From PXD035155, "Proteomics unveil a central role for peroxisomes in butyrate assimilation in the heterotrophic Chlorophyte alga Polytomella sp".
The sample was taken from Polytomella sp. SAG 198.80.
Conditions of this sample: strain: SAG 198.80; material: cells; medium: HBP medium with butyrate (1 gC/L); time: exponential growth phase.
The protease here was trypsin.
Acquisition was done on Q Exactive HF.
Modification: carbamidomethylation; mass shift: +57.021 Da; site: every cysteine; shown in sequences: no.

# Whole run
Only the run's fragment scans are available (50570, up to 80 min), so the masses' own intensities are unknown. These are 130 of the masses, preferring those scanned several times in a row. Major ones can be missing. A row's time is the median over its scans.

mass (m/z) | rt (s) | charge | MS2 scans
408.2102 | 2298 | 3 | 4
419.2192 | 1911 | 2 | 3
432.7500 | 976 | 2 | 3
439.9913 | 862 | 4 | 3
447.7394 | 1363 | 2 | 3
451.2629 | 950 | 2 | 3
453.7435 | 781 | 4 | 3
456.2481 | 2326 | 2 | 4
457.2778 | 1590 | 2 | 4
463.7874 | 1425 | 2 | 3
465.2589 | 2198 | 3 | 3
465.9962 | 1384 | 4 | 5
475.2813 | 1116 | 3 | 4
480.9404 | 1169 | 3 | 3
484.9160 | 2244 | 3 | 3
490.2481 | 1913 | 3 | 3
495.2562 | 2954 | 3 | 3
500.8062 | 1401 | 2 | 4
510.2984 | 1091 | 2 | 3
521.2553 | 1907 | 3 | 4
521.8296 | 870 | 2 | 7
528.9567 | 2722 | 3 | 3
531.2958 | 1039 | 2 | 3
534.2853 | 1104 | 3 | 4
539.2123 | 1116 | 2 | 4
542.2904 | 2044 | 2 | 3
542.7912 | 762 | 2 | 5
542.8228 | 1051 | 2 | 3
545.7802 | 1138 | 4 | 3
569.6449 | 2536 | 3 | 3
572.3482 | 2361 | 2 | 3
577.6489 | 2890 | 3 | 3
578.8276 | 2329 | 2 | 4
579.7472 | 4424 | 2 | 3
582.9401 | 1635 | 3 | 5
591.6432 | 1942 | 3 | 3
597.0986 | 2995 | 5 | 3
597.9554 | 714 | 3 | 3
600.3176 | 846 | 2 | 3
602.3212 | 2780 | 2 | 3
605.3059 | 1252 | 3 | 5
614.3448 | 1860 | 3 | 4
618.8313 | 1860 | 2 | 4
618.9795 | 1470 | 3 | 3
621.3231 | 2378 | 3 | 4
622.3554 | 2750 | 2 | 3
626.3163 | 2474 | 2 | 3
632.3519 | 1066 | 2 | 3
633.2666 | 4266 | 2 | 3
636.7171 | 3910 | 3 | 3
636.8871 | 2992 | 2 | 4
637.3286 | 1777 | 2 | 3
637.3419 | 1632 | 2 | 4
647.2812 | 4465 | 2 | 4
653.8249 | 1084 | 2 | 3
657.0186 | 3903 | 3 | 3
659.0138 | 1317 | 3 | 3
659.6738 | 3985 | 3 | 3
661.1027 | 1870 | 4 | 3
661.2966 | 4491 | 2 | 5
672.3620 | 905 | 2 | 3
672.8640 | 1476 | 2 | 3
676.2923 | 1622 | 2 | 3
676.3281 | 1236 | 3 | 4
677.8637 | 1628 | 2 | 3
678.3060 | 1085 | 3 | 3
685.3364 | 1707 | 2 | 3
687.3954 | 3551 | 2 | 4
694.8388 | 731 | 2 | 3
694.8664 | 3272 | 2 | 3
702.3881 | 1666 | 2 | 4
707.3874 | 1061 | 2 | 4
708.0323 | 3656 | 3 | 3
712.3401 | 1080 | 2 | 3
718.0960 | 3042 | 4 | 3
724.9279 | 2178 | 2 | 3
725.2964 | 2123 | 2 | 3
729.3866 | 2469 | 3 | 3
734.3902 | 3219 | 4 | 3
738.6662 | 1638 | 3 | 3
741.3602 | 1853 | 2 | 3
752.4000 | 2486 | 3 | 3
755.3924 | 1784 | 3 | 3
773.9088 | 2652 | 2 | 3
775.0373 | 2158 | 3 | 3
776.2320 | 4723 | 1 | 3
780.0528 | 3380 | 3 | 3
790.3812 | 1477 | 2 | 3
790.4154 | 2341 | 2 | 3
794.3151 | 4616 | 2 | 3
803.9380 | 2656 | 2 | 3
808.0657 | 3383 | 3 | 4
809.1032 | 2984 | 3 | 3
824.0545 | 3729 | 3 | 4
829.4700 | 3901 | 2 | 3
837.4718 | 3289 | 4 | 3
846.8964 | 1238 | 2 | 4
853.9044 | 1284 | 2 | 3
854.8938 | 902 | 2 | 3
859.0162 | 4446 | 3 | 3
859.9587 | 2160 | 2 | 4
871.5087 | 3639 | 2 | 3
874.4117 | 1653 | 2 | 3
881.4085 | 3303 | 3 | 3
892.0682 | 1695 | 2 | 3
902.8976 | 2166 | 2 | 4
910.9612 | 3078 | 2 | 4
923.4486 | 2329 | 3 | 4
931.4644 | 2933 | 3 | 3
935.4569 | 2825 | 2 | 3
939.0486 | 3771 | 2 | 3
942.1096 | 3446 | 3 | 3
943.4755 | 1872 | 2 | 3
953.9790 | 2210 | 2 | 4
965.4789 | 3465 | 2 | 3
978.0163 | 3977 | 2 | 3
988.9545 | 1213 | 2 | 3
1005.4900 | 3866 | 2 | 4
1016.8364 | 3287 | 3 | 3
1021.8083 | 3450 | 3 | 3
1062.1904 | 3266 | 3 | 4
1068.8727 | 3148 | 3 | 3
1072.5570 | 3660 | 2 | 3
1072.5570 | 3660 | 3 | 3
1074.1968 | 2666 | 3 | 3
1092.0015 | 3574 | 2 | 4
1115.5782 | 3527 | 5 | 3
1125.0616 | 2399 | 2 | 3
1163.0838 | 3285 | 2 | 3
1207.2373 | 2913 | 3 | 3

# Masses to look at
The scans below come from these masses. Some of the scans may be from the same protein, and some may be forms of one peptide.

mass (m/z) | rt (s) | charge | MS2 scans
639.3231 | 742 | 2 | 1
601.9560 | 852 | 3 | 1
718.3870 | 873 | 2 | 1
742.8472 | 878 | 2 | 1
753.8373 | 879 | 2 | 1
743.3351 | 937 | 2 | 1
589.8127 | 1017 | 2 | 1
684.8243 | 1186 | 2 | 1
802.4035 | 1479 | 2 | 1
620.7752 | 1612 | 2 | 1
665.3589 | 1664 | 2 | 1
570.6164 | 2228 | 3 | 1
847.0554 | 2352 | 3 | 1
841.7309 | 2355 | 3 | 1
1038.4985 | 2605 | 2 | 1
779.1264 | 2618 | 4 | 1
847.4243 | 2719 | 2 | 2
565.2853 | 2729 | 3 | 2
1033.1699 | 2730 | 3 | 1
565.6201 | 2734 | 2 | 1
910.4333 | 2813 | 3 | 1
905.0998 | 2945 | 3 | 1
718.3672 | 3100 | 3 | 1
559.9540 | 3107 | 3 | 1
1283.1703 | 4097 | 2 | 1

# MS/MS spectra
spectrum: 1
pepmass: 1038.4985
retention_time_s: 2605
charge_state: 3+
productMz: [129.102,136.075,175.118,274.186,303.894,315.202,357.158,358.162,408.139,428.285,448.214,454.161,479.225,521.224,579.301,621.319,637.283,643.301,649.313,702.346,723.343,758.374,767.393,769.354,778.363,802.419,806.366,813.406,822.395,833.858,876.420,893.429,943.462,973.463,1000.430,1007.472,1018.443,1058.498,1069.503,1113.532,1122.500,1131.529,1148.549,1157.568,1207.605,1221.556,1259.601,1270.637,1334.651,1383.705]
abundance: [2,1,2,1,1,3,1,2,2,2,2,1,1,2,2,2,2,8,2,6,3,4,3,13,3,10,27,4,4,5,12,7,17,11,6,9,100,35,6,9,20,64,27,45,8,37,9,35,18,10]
Interpretation: EVREEYPDIKYDELIVDNACM[Oxidation]QLVR 99%
Marked peaks: b8 at 1018.443 | b9 at 1131.529 | y10-CH4SO at 1157.568 | y10 at 1221.556 | y9-CH4SO at 1058.498 | b6 at 806.366 | y9 at 1122.500 | y11 at 1334.651 | b12++ at 769.354 | y8 at 1007.472 | b5 at 643.301 | y7 at 893.429 | b8-H2O at 1000.430 | y6 at 822.395 | int YDEL at 521.224 | int YDE at 408.139 | y1 at 175.118 | int DEL at 358.162 | y2 at 274.186 | imm Y at 136.075

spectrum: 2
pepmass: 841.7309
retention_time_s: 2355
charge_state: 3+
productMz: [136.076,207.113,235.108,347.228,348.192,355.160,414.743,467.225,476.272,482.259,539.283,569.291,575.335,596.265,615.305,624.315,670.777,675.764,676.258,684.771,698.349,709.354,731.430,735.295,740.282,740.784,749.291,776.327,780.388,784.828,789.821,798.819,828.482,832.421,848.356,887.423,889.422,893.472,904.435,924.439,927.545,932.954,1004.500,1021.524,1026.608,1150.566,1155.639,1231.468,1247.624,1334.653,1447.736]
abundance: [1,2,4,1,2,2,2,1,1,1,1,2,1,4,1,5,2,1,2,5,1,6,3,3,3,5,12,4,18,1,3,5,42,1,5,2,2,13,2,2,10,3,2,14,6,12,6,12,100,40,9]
Interpretation: ENTEGEYSGLEHEVVPGVVESLK with a sodium ion in place of a proton (+21.982 Da) (unlocalised) 40%
Marked peaks: y8 at 828.482 | b13++ at 749.291 | b11 at 1231.468 | y9 at 927.545 | y10 at 1026.608 | y11 at 1155.639 | b15++ at 848.356 | b13-NH3++ at 740.784 | b12++ at 684.771 | b14++ at 798.819 | b14-H2O++ at 789.821 | b13-H2O++ at 740.282 | y7 at 731.430 | b12-NH3++ at 676.258 | y8++ at 414.743 | int PGVVES at 569.291 | y5 at 575.335 | int PGVVE at 482.259 | y3 at 347.228 | imm Y at 136.076 | y4 at 476.272 | b12-H2O++ at 675.764

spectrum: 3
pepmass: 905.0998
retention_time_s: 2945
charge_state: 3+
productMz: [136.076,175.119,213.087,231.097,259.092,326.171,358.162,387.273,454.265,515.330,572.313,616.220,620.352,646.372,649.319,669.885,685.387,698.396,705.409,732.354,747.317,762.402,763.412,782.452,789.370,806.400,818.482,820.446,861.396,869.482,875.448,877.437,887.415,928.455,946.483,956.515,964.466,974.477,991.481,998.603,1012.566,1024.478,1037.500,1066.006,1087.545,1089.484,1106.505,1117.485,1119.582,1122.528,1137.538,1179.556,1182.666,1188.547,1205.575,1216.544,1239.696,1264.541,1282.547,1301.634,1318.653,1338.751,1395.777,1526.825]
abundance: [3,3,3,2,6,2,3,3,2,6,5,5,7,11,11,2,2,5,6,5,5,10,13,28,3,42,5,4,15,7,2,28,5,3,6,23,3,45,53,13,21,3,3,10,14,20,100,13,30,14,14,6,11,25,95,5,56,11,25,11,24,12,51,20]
Interpretation: EEYPDIKYDELIVDNACMQLVR 99%
Marked peaks: y9 at 1106.505 | y10 at 1205.575 | y8 at 991.481 | y6 at 806.400 | y7 at 877.437 | b10 at 1282.547 | y10-NH3 at 1188.547 | y11 at 1318.653 | y9-NH3 at 1089.484 | y5 at 646.372 | y11-NH3 at 1301.634 | b10-H2O at 1264.541 | y4 at 515.330 | b2 at 259.092 | b5-H2O at 616.220 | b6 at 747.317 | int PDIKYD at 732.354 | imm Y at 136.076 | y1 at 175.119 | y6-NH3 at 789.370 | int DEL at 358.162 | y3 at 387.273 | int PD at 213.087 | int PDI at 326.171 | int PDIK at 454.265 | a2 at 231.097

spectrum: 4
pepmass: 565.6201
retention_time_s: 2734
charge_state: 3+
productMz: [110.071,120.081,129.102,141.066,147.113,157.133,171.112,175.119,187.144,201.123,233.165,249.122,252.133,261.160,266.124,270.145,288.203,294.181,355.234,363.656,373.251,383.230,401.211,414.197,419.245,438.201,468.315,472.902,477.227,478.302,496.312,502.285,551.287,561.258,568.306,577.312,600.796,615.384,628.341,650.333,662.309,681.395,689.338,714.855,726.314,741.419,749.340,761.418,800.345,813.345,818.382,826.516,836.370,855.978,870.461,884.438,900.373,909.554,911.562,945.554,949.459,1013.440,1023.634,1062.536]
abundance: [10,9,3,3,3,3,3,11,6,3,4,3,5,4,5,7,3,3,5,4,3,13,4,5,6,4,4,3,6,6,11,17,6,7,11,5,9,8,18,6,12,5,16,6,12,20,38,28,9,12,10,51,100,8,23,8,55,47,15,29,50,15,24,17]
Interpretation: ANPTALLLSSCM[Oxidation]MLR picked at isotope +1 95%
Marked peaks: y7-CH4SO at 836.370 | y7 at 900.373 | y8-CH4SO at 949.459 | y6-CH4SO at 749.340 | y9-CH4SO at 1062.536 | y4-CH4SO at 502.285 | y8 at 1013.440 | y6 at 813.345 | y5-CH4SO at 662.309 | y5 at 726.314 | b6 at 568.306 | y1 at 175.119 | y3 at 419.245 | b6-NH3 at 551.287 | b7 at 681.395 | b5-NH3 at 438.201 | y5++ at 363.656 | y2 at 288.203

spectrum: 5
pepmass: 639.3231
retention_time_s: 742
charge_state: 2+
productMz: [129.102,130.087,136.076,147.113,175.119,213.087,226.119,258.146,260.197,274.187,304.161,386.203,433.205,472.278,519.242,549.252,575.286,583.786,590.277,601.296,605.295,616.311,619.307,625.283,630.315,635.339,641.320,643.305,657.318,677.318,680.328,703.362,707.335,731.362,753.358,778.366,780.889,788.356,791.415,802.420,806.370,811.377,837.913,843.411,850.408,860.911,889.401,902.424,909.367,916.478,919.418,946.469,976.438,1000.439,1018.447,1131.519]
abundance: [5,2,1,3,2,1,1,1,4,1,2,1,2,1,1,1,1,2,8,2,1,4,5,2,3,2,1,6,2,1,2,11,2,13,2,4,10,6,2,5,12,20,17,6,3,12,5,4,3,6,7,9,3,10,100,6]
Against scan 1, the neutral mass is about 1835.84 Da lighter. The peaks in common include scan 1's b5, b6 and b8.
Interpretation: EVREEYPDIK 90%
Marked peaks: b8 at 1018.447 | b6 at 806.370 | b8-H2O at 1000.439 | b5 at 643.305 | b6-H2O at 788.356 | y1-H2O at 129.102 | y2 at 260.197 | precursor-H2O++ at 630.315 | y1 at 147.113 | y1-NH3 at 130.087 | y5 at 635.339 | int PD at 213.087 | imm Y at 136.076 | y4 at 472.278

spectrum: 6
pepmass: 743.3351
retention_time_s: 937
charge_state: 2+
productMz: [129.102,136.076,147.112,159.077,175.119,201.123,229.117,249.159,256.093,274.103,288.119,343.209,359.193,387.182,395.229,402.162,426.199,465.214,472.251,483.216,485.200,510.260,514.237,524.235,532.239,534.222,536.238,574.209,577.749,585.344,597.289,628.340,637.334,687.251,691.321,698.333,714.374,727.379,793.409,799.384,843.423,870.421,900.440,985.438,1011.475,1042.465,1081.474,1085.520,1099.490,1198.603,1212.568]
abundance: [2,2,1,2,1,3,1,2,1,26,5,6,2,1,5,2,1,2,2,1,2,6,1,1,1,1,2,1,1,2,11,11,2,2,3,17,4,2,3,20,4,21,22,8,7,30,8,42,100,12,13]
Interpretation: TGDLGGN[Deamidated]ATTSDFTK 99%
Marked peaks: y11 at 1099.490 | y10 at 1042.465 | b3 at 274.103 | y8 at 870.421 | y7 at 799.384 | y6 at 698.333 | y12 at 1212.568 | y5 at 597.289 | y9 at 985.438 | y11-H2O at 1081.474 | y4 at 510.260 | y3 at 395.229 | int N[Deamidated]AT at 288.119 | int DL-CO at 201.123 | b2 at 159.077 | y1-H2O at 129.102 | a4 at 359.193 | b3-H2O at 256.093 | b4 at 387.182 | b5-H2O at 426.199 | int DL at 229.117 | b6-H2O at 483.216 | y1 at 147.112

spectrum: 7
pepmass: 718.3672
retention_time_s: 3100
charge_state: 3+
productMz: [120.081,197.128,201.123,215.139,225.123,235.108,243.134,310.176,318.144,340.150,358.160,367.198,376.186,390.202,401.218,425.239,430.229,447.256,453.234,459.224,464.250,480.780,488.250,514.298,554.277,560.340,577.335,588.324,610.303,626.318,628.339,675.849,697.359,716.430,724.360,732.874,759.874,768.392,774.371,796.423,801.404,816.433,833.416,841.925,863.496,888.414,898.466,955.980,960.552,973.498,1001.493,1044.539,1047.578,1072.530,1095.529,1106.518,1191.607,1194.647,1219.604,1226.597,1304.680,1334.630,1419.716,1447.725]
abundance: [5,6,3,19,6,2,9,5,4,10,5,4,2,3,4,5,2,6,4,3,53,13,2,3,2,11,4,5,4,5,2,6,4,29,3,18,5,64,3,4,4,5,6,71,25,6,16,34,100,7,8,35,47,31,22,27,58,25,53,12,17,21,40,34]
Interpretation: ELDLFANVRPCFNLPGYK 99%
Marked peaks: y14++ at 841.925 | y13++ at 768.392 | y4 at 464.250 | y12-NH3 at 1447.725 | y16++ at 955.980 | y9 at 1095.529 | a2 at 215.139 | y12++ at 732.874 | y15++ at 898.466 | b3-H2O at 340.150 | b2 at 243.134 | b2-H2O at 225.123 | y11++ at 675.849 | y14-NH3++ at 833.416 | y2 at 310.176 | y10++ at 626.318 | imm F at 120.081 | b3 at 358.160 | y13-NH3++ at 759.874 | int PGY at 318.144 | y3 at 367.198 | b4-H2O at 453.234 | y5 at 577.335 | y12-NH3++ at 724.360 | int DLF at 376.186

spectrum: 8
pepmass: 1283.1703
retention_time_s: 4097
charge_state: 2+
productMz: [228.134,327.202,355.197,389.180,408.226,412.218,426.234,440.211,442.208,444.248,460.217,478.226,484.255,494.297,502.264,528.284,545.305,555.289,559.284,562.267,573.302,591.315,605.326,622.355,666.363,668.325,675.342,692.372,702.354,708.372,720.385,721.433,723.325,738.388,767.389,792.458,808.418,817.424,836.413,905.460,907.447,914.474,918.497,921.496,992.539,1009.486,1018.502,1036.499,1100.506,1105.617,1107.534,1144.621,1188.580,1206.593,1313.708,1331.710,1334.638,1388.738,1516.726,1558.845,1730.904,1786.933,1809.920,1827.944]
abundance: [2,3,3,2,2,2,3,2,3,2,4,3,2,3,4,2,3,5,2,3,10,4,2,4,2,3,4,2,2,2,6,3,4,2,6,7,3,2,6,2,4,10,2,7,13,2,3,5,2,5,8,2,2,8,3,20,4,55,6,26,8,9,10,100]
Interpretation: AFSATLFPGDGIGPEIAEAVQSIFK 99%
Marked peaks: y18 at 1827.944 | y13 at 1388.738 | y15 at 1558.845 | y12 at 1331.710 | y9 at 992.539 | y18-H2O at 1809.920 | b6-H2O at 573.302 | y18++ at 914.474 | y17 at 1730.904 | y8 at 921.496 | y7 at 792.458 | y10 at 1105.617 | b6 at 591.315 | b5-H2O at 460.217 | y5 at 622.355 | b5 at 478.226 | y4 at 494.297 | y12-H2O at 1313.708 | y5-NH3 at 605.326 | b7 at 738.388 | b8-H2O at 817.424 | y12++ at 666.363 | int VQ at 228.134 | y18-H2O++ at 905.460 | int PGDGI at 440.211

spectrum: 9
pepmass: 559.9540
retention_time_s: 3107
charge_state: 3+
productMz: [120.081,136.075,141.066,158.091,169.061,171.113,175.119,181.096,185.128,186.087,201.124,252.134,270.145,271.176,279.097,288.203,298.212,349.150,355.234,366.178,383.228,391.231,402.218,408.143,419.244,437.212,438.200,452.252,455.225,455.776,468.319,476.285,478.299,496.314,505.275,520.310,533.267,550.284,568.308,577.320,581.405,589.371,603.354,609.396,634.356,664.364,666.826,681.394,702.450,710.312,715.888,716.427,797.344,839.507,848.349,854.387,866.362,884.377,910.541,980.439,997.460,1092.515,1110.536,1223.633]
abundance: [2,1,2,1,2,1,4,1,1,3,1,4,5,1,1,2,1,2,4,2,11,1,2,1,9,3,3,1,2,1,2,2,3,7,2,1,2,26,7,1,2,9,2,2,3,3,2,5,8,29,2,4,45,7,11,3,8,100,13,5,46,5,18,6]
Interpretation: ANPTALLLSSCMMLR 99%
Marked peaks: y7 at 884.377 | y8 at 997.460 | y6 at 797.344 | y5 at 710.312 | y4 at 550.284 | y9 at 1110.536 | int PTAL at 383.228 | y3 at 419.244 | y7-H2O at 866.362 | b6 at 568.308 | int PTALL at 496.314 | y10 at 1223.633 | b7 at 681.394 | int PTA at 270.145 | y8-NH3 at 980.439 | y1 at 175.119 | int PTA-H2O at 252.134 | b7-NH3 at 664.364 | b2 at 186.087 | b5-NH3 at 438.200 | b5-H2O at 437.212 | y2 at 288.203 | b2-NH3 at 169.061 | b5 at 455.225 | int PTALLL at 609.396 | b4-H2O at 366.178 | y3-NH3 at 402.218 | y2-NH3 at 271.176 | a2 at 158.091 | int LS at 201.124 | int AL at 185.128 | int ALL at 298.212

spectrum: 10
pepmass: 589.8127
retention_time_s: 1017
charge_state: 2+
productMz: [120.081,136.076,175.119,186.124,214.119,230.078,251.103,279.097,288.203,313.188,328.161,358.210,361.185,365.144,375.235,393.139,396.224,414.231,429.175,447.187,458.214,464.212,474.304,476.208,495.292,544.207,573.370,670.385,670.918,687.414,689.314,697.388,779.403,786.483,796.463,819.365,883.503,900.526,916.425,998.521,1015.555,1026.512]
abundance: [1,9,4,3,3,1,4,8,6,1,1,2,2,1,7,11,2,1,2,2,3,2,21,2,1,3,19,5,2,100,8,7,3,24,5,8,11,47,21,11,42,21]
Interpretation: YDNVNVVTVR 99%
Marked peaks: y6 at 687.414 | y8 at 900.526 | y9 at 1015.555 | y7 at 786.483 | y4 at 474.304 | y5 at 573.370 | y9-NH3 at 998.521 | b3 at 393.139 | y8-NH3 at 883.503 | imm Y at 136.076 | b2 at 279.097 | y3 at 375.235 | y6-NH3 at 670.385 | y1 at 175.119 | a2 at 251.103 | int NV-CO at 186.124 | int NV at 214.119 | y3-NH3 at 358.210 | int NVVT at 414.231 | a3 at 365.144 | int NVN at 328.161 | int VNV at 313.188 | int DN at 230.078

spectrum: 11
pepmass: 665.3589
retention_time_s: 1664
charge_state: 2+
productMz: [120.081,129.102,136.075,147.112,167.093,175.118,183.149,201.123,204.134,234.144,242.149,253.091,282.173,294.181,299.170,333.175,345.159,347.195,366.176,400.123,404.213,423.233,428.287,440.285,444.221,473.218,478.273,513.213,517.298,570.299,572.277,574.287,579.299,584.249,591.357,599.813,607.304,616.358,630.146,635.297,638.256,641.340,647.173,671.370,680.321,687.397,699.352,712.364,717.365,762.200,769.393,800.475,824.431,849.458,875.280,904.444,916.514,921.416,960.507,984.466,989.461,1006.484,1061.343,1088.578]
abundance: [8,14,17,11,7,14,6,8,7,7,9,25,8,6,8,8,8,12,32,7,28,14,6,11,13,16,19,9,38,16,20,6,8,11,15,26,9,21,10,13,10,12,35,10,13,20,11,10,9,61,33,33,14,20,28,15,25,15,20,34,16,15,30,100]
Interpretation: IQGACLAVIAEGK 90%
Marked peaks: y11 at 1088.578 | y5 at 517.298 | y8 at 800.475 | y4 at 404.213 | y12-H2O++ at 599.813 | y6 at 616.358 | y9 at 960.507 | y7 at 687.397 | y1-H2O at 129.102 | y1 at 147.112 | b2 at 242.149 | b5-NH3 at 513.213 | int ACL at 345.159 | b3 at 299.170 | y3 at 333.175 | y2 at 204.134

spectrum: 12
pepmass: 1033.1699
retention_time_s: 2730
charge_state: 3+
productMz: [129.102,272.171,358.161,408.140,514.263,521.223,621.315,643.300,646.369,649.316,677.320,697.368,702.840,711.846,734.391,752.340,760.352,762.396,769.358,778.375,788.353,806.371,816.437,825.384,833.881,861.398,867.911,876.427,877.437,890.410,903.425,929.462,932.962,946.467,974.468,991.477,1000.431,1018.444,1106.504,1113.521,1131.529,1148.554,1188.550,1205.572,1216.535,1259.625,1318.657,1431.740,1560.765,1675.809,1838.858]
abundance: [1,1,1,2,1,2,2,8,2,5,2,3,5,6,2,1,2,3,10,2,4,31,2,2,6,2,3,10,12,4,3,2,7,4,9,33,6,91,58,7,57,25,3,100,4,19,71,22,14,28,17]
Relative to scan 1, this peptide measures about 15.99 Da lighter. Shared peaks include that scan's b5, b6, b8, b9 and b12++. Moved by the same mass: that scan's y7 to 877.437, y8 to 991.477, y9 to 1106.504, y10 to 1205.572, y11 to 1318.657.
Interpretation: EVREEYPDIKYDELIVDNACMQLVR 99%
Marked peaks: y10 at 1205.572 | b8 at 1018.444 | y11 at 1318.657 | y9 at 1106.504 | b9 at 1131.529 | y8 at 991.477 | b6 at 806.371 | y14 at 1675.809 | y12 at 1431.740 | b10 at 1259.625 | y15 at 1838.858 | y7 at 877.437 | b12++ at 769.358 | b5 at 643.300 | b9-H2O at 1113.521 | b8-H2O at 1000.431 | b11++ at 711.846 | b13++ at 833.881 | b11-H2O++ at 702.840 | b6-H2O at 788.353 | y10-NH3 at 1188.550 | b7 at 903.425 | int YDEL at 521.223 | y5 at 646.369 | int YDE at 408.140 | a6 at 778.375 | b10-H2O++ at 621.315 | b12-H2O++ at 760.352 | b4 at 514.263 | int DEL at 358.161

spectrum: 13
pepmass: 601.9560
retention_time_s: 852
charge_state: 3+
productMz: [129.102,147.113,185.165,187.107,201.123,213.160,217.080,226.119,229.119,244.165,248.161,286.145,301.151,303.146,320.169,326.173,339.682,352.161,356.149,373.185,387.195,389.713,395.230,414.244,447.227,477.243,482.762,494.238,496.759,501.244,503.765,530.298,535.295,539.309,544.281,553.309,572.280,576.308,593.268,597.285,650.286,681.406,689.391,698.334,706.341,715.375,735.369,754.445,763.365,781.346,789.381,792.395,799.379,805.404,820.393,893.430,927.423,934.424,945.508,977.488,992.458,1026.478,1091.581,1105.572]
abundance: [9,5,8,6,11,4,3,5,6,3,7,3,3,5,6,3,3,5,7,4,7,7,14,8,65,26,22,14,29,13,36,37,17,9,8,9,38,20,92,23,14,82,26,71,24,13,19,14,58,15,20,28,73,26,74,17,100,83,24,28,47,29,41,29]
Against scan 6, this peptide measures about 318.19 Da heavier. Shared peaks include scan 6's y1, y3, y5, y6 and y7.
Interpretation: YRTGDLGGNATTSDFTK 99%
Marked peaks: b5 at 593.268 | b9 at 934.424 | b8 at 820.393 | y7 at 799.379 | y6 at 698.334 | b7 at 763.365 | a8 at 792.395 | b6 at 706.341 | y5 at 597.285 | b10-H2O++ at 494.238 | y3 at 395.230 | y1-H2O at 129.102 | y2 at 248.161 | b2 at 320.169 | y1 at 147.113 | b2-NH3 at 303.146 | b7-H2O++ at 373.185

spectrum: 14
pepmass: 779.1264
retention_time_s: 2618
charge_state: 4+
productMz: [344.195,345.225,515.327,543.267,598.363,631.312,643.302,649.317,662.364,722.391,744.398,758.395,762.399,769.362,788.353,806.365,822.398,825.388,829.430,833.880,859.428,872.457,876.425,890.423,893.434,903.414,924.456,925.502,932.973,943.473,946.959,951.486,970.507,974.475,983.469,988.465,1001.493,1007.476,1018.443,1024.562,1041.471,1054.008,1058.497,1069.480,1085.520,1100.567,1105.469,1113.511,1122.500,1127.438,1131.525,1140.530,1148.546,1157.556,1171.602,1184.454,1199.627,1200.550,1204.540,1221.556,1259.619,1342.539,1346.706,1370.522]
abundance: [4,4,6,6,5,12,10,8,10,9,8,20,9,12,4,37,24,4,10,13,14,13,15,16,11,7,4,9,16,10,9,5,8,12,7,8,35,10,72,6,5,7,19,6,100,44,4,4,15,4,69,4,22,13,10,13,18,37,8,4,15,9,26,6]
The same neutral mass as scan 1, at another charge and at about the same time. Recurring here: that scan's b8, b9, b12++, y6, y7, y8, y9 and y10.
Interpretation: EVREEYPDIKYDELIVDNACM[Oxidation]QLVR 99%
Marked peaks: b8 at 1018.443 | b9 at 1131.525 | b6 at 806.365 | y6 at 822.398 | y6-CH4SO at 758.395 | y9-CH4SO at 1058.497 | b14++ at 890.423 | y9 at 1122.500 | b10 at 1259.619 | b13++ at 833.880 | b12++ at 769.362 | y7 at 893.434 | y8-CH4SO at 943.473 | y7-CH4SO at 829.430 | y8 at 1007.476 | b5 at 643.302 | y5 at 662.364 | b15++ at 946.959 | y10-NH3 at 1204.540 | b7 at 903.414 | y16-NH3++ at 983.469 | b17++ at 1054.008 | y4 at 515.327 | y5-CH4SO at 598.363 | y10 at 1221.556 | b9-H2O at 1113.511 | b6-H2O at 788.353 | y9-NH3 at 1105.469

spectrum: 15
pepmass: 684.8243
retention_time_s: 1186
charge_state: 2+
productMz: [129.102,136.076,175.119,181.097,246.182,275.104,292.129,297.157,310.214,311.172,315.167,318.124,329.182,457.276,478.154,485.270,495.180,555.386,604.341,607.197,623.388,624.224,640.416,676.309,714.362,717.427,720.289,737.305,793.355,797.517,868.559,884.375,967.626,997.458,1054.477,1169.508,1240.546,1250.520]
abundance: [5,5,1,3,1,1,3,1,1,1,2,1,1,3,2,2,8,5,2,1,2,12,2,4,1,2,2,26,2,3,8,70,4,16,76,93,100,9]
Interpretation: KADGLFLECCR 99%
Marked peaks: y10 at 1240.546 | y9 at 1169.508 | y8 at 1054.477 | y6 at 884.375 | y5 at 737.305 | y7 at 997.458 | y4 at 624.224 | y3 at 495.180 | precursor-NH3++ at 676.309 | a5 at 457.276 | y3-NH3 at 478.154 | b3 at 315.167 | b5 at 485.270 | y4-NH3 at 607.197 | y1 at 175.119 | b3-H2O at 297.157 | y2-NH3 at 318.124

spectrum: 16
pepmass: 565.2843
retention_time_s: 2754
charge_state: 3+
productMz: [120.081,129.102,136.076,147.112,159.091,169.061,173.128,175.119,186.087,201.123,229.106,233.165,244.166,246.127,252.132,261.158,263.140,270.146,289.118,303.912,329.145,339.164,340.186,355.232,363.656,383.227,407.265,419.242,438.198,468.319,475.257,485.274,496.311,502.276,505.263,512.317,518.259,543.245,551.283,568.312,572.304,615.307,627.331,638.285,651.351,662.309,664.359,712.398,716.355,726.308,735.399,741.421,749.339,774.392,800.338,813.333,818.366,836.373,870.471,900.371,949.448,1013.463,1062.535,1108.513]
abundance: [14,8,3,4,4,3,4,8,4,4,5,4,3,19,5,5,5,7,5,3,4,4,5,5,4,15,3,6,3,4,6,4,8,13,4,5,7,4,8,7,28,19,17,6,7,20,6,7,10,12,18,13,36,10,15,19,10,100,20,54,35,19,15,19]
Relative to scan 9, the neutral mass is about 15.99 Da heavier. Shared peaks include that scan's b2, b6, y1 and y3. Moved by the same mass: scan 9's y5 to 726.308, y6 to 813.333, y7 to 900.371, y8 to 1013.463.
Interpretation: ANPTALLLSSCM[Oxidation]MLR 95%
Marked peaks: y7-CH4SO at 836.373 | y7 at 900.371 | y6-CH4SO at 749.339 | y5-CH4SO at 662.309 | y6 at 813.333 | y8 at 1013.463 | int PTAL at 383.227 | y9-CH4SO at 1062.535 | y4-CH4SO at 502.276 | y5 at 726.308 | y1 at 175.119 | b6-NH3 at 551.283 | int PTALL at 496.311 | int PTA at 270.146 | b6 at 568.312 | y3 at 419.242 | b7-NH3 at 664.359 | int PTA-H2O at 252.132 | y5++ at 363.656 | b2 at 186.087 | b5-NH3 at 438.198 | b2-NH3 at 169.061

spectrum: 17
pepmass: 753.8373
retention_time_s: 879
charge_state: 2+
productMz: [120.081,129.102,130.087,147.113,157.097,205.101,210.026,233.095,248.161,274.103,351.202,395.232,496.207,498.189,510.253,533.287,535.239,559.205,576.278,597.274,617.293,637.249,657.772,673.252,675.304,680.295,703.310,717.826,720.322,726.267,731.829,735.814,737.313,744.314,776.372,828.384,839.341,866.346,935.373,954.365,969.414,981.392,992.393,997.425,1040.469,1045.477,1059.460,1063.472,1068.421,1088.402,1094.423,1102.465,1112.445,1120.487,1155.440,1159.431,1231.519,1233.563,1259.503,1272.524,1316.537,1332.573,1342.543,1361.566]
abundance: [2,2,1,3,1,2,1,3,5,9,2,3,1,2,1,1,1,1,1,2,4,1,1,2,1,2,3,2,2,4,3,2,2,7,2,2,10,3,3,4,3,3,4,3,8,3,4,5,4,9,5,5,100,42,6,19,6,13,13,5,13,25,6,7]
Interpretation: no peptide assigned

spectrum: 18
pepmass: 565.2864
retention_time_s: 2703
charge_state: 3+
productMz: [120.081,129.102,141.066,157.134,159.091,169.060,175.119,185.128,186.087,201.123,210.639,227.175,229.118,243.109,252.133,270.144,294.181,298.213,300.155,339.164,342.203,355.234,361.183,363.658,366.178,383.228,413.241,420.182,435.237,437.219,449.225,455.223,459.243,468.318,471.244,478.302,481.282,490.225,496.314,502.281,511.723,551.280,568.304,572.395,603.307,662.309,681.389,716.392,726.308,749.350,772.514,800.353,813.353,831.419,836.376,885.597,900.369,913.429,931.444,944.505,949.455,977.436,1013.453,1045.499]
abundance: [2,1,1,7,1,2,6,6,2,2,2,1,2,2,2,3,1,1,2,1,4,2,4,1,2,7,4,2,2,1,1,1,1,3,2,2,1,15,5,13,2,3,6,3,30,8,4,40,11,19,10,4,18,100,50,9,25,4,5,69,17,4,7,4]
The same precursor as scan 16. A modification may sit on another residue here, which would move the fragments between the two sites. Recurring here: that scan's b2, b6, y1, y5, y5++, y7 and y8.
Interpretation: ANPTALLLSSCMM[Oxidation]LR 90%; else ANPTALLLSSCM[Oxidation]MLR 5%
Marked peaks (best match): y7-CH4SO at 836.376 | y7 at 900.369 | y8-CH4SO at 949.455 | y4-CH4SO at 502.281 | y5 at 726.308 | y5-CH4SO at 662.309 | y8 at 1013.453 | b6 at 568.304 | y1 at 175.119 | b7 at 681.389 | b6-NH3 at 551.280 | y3 at 435.237 | b2 at 186.087 | b2-NH3 at 169.060 | b4-H2O at 366.178 | b5 at 455.223 | y5++ at 363.658

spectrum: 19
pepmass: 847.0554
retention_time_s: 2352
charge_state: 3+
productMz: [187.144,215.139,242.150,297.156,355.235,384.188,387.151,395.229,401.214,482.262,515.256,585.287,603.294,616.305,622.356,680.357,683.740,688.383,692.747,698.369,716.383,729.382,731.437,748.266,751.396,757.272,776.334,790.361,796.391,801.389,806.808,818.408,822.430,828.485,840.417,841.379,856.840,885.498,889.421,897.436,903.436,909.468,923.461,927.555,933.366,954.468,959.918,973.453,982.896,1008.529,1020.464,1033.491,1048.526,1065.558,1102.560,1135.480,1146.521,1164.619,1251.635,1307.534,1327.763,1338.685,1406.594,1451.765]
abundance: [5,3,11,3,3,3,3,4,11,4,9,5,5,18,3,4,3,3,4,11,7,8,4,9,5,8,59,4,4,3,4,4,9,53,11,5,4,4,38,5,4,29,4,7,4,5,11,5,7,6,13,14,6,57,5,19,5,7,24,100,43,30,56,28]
Interpretation: ENTEGEYSGLEHEVVPGVVESLK with a calcium ion in place of two protons (+37.947 Da) (unlocalised) 40%
Marked peaks: y8 at 828.485 | y19++ at 1033.491 | b13-H2O++ at 748.266 | b13++ at 757.272 | y9 at 927.555 | b18++ at 982.896 | precursor-NH3+++ at 841.379 | y7 at 731.437 | b12++ at 692.747 | b17++ at 933.366 | b14++ at 806.808 | b12-H2O++ at 683.740

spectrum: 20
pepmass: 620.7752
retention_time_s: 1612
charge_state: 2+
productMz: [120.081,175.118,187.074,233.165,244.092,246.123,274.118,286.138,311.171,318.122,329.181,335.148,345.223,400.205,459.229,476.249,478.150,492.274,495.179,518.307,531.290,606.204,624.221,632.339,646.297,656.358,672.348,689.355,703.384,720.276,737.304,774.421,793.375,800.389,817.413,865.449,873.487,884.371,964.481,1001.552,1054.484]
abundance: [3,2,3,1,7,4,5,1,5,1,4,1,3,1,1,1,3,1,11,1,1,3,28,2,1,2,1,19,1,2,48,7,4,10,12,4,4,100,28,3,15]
Compared with scan 15, the neutral mass is about 128.10 Da lighter. The peaks in common include scan 15's y1, y3, y4, y5, y6 and y8. Moved by the same mass: scan 15's b3 to 187.074 (b2 here).
Interpretation: ADGLFLECCR 99%
Marked peaks: y6 at 884.371 | y5 at 737.304 | y4 at 624.221 | y8 at 1054.484 | y3 at 495.179 | b3 at 244.092 | b2 at 187.074 | y3-NH3 at 478.150 | y4-H2O at 606.204 | imm F at 120.081 | y5-NH3 at 720.276 | y1 at 175.118 | y2-NH3 at 318.122 | int DGL at 286.138 | y2 at 335.148

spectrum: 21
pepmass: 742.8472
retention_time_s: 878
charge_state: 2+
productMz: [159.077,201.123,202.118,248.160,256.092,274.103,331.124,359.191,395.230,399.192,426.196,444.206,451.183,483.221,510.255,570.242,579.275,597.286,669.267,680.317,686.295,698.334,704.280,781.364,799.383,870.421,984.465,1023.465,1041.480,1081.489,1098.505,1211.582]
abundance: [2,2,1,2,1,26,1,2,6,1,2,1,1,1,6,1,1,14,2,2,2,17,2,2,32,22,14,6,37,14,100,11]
Relative to scan 6, the neutral mass is about 0.98 Da lighter. Recurring here: scan 6's b2, b3, y3, y4, y5, y6, y7 and y8. Moved by the same mass: that scan's y9 to 984.465, y10 to 1041.480, y11 to 1098.505, y12 to 1211.582.
Interpretation: TGDLGGNATTSDFTK 99%
Marked peaks: y11 at 1098.505 | y10 at 1041.480 | y7 at 799.383 | b3 at 274.103 | y8 at 870.421 | y6 at 698.334 | y11-NH3 at 1081.489 | y9 at 984.465 | y5 at 597.286 | y12 at 1211.582 | y3 at 395.230 | y10-H2O at 1023.465 | y4 at 510.255 | b5-H2O at 426.196 | y2 at 248.160 | b2 at 159.077 | b6-H2O at 483.221 | y5-H2O at 579.275 | int TSDF at 451.183 | b3-H2O at 256.092 | b5 at 444.206

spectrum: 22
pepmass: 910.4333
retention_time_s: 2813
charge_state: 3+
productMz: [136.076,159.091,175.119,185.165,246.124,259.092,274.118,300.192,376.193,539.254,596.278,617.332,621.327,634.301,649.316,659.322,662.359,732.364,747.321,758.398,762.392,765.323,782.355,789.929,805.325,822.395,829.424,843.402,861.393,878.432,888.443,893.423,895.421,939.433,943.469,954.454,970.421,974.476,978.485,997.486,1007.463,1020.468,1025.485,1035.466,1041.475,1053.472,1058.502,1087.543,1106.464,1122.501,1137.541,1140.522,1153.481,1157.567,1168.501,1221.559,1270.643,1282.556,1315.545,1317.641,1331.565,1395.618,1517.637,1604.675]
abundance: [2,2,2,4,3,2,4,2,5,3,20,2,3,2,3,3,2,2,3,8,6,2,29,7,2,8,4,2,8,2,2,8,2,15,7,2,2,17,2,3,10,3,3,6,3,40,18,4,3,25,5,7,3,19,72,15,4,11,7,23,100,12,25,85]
Against scan 3, the neutral mass is about 16.00 Da heavier. Shared peaks include scan 3's b2, b6, b10 and y1. Shifted by that mass: that scan's y5 to 662.359, y6 to 822.395, y7 to 893.423, y8 to 1007.463, y9 to 1122.501.
Interpretation: EEYPDIKYDELIVDNACM[Oxidation]QLVR 99%
Marked peaks: y9 at 1122.501 | y11-NH3 at 1317.641 | y10-CH4SO at 1157.567 | y9-CH4SO at 1058.502 | y10 at 1221.559 | b11 at 1395.618 | b10 at 1282.556 | y8 at 1007.463 | y6 at 822.395 | y7 at 893.423 | y6-CH4SO at 758.398 | y8-CH4SO at 943.469 | y11-NH3++ at 659.322 | b8-H2O at 1020.468 | b6 at 747.321 | b2 at 259.092 | y1 at 175.119 | b16++ at 954.454 | y5 at 662.359 | imm Y at 136.076

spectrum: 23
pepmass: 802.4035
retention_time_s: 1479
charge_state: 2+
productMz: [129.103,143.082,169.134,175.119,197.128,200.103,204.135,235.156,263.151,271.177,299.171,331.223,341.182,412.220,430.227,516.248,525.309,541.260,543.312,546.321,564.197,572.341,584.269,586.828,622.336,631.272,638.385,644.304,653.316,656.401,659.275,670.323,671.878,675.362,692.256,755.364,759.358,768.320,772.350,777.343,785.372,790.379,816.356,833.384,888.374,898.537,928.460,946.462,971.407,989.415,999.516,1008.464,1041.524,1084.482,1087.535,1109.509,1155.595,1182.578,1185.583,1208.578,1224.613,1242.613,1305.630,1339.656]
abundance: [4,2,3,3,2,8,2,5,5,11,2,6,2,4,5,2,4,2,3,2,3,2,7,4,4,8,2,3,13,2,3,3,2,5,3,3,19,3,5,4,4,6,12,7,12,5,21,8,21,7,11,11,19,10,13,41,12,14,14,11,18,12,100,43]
Interpretation: AAGVPVTW[Dioxidation]DEQTIGK 90%
Marked peaks: y11 at 1305.630 | y9 at 1109.509 | y11++ at 653.316 | y8 at 1008.464 | y10 at 1208.578 | a4 at 271.177 | b3 at 200.103 | int PVTW[Dioxidation]D at 631.272 | y7 at 790.379 | y6 at 675.362 | y1-H2O at 129.103 | y11-H2O++ at 644.304 | int TW[Dioxidation]DE at 564.197 | b4 at 299.171 | int PVTW[Dioxidation] at 516.248 | y5 at 546.321 | y2 at 204.135 | b2 at 143.082

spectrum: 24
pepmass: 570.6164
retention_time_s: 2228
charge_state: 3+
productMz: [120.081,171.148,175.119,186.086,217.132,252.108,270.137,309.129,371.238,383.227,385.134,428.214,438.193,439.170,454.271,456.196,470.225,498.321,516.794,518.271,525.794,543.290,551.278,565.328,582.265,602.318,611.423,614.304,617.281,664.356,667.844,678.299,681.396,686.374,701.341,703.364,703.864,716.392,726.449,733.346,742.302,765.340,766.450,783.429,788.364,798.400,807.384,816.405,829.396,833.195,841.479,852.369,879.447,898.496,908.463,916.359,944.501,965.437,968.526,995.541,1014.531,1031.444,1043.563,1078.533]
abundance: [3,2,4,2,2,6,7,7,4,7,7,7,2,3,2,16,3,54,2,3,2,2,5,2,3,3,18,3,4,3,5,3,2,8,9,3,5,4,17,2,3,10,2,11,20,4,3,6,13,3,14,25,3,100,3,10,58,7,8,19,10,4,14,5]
Compared with scan 18, this peptide measures about 15.99 Da heavier. The peaks in common include that scan's b2, b7 and y1. Moved by the same mass: scan 18's y5 to 742.302, y7 to 916.359.
Interpretation: ANPTALLLSSCM[Oxidation]M[Oxidation]LR 90%
Marked peaks: y7-CH4SO at 852.369 | y7 at 916.359 | b10 at 968.526 | y9-CH4SO at 1078.533 | b6-NH3 at 551.278 | y3-CH4SO at 371.238 | y1 at 175.119 | y4 at 582.265 | y5-CH4SO at 678.299 | b7-NH3 at 664.356 | y5 at 742.302 | y4-CH4SO at 518.271 | b7 at 681.396 | b2 at 186.086 | b5-NH3 at 438.193

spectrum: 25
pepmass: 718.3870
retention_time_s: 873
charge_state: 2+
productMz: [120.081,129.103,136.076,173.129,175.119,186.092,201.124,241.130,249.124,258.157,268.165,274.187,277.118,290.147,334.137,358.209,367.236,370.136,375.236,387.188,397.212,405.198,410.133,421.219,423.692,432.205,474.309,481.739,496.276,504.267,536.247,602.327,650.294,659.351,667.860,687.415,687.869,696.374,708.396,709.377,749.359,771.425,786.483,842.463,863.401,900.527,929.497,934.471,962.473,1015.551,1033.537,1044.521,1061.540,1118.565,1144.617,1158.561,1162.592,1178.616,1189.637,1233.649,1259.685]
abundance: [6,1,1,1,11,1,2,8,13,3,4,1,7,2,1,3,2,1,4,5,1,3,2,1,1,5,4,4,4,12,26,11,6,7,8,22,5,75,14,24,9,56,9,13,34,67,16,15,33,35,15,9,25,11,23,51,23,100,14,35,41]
Compared with scan 10, this peptide measures about 257.15 Da heavier. The peaks in common include scan 10's y1, y3, y4, y6, y7, y8 and y9. Shifted by that mass: that scan's b2 to 536.247 (b4 here), b3 to 650.294 (b5 here).
Interpretation: TRYDNVNVVTVR 99%
Marked peaks: y10 at 1178.616 | y8 at 900.527 | y9 at 1015.551 | b7 at 863.401 | b8 at 962.473 | b4 at 536.247 | b9 at 1061.540 | precursor-H2O++ at 709.377 | b10 at 1162.592 | y6 at 687.415 | a8 at 934.471 | a9 at 1033.537 | y1 at 175.119 | y7 at 786.483 | b9-NH3 at 1044.521 | b6 at 749.359 | y11++ at 667.860 | b2-NH3 at 241.130 | y11-NH3++ at 659.351 | b5 at 650.294 | b7++ at 432.205 | y4 at 474.309 | y3 at 375.236 | b8++ at 481.739 | b2 at 258.157 | y3-NH3 at 358.209 | int VT at 201.124 | y2 at 274.187 | b7-NH3++ at 423.692 | imm Y at 136.076 | b3 at 421.219 | int VT-CO at 173.129

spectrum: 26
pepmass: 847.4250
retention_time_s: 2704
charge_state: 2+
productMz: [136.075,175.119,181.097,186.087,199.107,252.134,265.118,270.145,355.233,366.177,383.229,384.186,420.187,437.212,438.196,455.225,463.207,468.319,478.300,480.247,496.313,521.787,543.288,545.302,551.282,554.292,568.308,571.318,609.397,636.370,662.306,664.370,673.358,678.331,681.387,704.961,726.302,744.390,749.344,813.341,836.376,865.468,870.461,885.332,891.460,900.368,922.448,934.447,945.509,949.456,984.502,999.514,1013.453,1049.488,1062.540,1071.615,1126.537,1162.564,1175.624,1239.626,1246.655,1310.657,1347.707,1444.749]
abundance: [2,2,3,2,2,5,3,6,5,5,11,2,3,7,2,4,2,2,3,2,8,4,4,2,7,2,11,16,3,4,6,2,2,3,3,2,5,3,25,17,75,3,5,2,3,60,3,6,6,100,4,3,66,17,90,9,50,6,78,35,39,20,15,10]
The same neutral mass as scan 18, in a different charge state and at about the same time. Shared peaks include scan 18's b2, b5, b6, b7, y1, y5, y7 and y8.
Interpretation: ANPTALLLSSCMM[Oxidation]LR 60%; else ANPTALLLSSCM[Oxidation]MLR 40%
Marked peaks (best match): y8-CH4SO at 949.456 | y9-CH4SO at 1062.540 | y10-CH4SO at 1175.624 | y7-CH4SO at 836.376 | y8 at 1013.453 | y7 at 900.368 | y9 at 1126.537 | y11-CH4SO at 1246.655 | y10 at 1239.626 | y6-CH4SO at 749.344 | y11 at 1310.657 | y6 at 813.341 | y12-CH4SO at 1347.707 | int PTAL at 383.229 | b6 at 568.308 | int PTALL at 496.313 | b5-H2O at 437.212 | b6-NH3 at 551.282 | int PTA at 270.145 | y5-CH4SO at 662.306 | b4-H2O at 366.177 | y5 at 726.302 | int PTA-H2O at 252.134 | b5 at 455.225 | int PTALLL at 609.397 | b7 at 681.387 | b2 at 186.087 | y1 at 175.119 | b5-NH3 at 438.196 | b4 at 384.186 | b7-NH3 at 664.370

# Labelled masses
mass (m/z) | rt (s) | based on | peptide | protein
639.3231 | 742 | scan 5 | EVREEYPDIK | Isopropylmalate dehydrogenase-like domain-containing protein (A0A7S0VFD1)
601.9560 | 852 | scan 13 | YRTGDLGGNATTSDFTK | Isopropylmalate dehydrogenase-like domain-containing protein (A0A7S0VFD1)
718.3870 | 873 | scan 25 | TRYDNVNVVTVR | Isopropylmalate dehydrogenase-like domain-containing protein (A0A7S0VFD1)
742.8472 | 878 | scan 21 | TGDLGGNATTSDFTK | Isopropylmalate dehydrogenase-like domain-containing protein (A0A7S0VFD1)
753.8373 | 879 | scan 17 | unassigned | -
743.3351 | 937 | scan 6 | TGDLGGN[Deamidated]ATTSDFTK | Isopropylmalate dehydrogenase-like domain-containing protein (A0A7S0VFD1)
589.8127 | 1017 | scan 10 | YDNVNVVTVR | Isopropylmalate dehydrogenase-like domain-containing protein (A0A7S0VFD1)
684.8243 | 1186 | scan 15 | KADGLFLECCR | Isopropylmalate dehydrogenase-like domain-containing protein (A0A7S0VFD1)
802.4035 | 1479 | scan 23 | AAGVPVTW[Dioxidation]DEQTIGK | Isopropylmalate dehydrogenase-like domain-containing protein (A0A7S0VFD1)
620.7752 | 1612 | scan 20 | ADGLFLECCR | Isopropylmalate dehydrogenase-like domain-containing protein (A0A7S0VFD1)
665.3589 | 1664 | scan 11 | IQGACLAVIAEGK | Isopropylmalate dehydrogenase-like domain-containing protein (A0A7S0VFD1)
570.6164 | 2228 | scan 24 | ANPTALLLSSCM[Oxidation]M[Oxidation]LR | Isopropylmalate dehydrogenase-like domain-containing protein (A0A7S0VFD1)
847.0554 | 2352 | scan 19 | ENTEGEYSGLEHEVVPGVVESLK with a calcium ion in place of two protons (+37.947 Da); the site is not settled (only a guess) | Isopropylmalate dehydrogenase-like domain-containing protein (A0A7S0VFD1), if the peptide is right
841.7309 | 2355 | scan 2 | ENTEGEYSGLEHEVVPGVVESLK + a sodium ion in place of a proton (+21.982 Da) (site open) (only a guess) | Isopropylmalate dehydrogenase-like domain-containing protein (A0A7S0VFD1), if the peptide is right
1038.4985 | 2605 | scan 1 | EVREEYPDIKYDELIVDNACM[Oxidation]QLVR | Isopropylmalate dehydrogenase-like domain-containing protein (A0A7S0VFD1)
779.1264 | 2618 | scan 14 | EVREEYPDIKYDELIVDNACM[Oxidation]QLVR | Isopropylmalate dehydrogenase-like domain-containing protein (A0A7S0VFD1)
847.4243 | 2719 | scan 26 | ANPTALLLSSCMM[Oxidation]LR (site uncertain) | Isopropylmalate dehydrogenase-like domain-containing protein (A0A7S0VFD1)
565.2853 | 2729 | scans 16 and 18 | ANPTALLLSSCM[Oxidation]MLR | Isopropylmalate dehydrogenase-like domain-containing protein (A0A7S0VFD1)
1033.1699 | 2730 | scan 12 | EVREEYPDIKYDELIVDNACMQLVR | Isopropylmalate dehydrogenase-like domain-containing protein (A0A7S0VFD1)
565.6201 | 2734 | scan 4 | ANPTALLLSSCM[Oxidation]MLR picked at isotope +1 | Isopropylmalate dehydrogenase-like domain-containing protein (A0A7S0VFD1)
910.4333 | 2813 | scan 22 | EEYPDIKYDELIVDNACM[Oxidation]QLVR | Isopropylmalate dehydrogenase-like domain-containing protein (A0A7S0VFD1)
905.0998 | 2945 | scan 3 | EEYPDIKYDELIVDNACMQLVR | Isopropylmalate dehydrogenase-like domain-containing protein (A0A7S0VFD1)
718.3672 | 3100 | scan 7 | ELDLFANVRPCFNLPGYK | Isopropylmalate dehydrogenase-like domain-containing protein (A0A7S0VFD1)
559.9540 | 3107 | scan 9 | ANPTALLLSSCMMLR | Isopropylmalate dehydrogenase-like domain-containing protein (A0A7S0VFD1)
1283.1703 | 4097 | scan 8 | AFSATLFPGDGIGPEIAEAVQSIFK | Isopropylmalate dehydrogenase-like domain-containing protein (A0A7S0VFD1)

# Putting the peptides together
- Scans 1, 3, 4, 5, 6, 7, 8, 9, 10, 11, 12, 13, 14, 15, 16, 18, 20, 21, 22, 23, 24, 25 and 26: 14 peptides of Isopropylmalate dehydrogenase-like domain-containing protein (PPAR00522_LOCUS17778, A0A7S0VFD1, Polytomella parva). These scans cover residues 28-67, 114-143, 203-238, 299-313 and 324-353 of its 359 residues. Scans 2 and 19 may belong here too.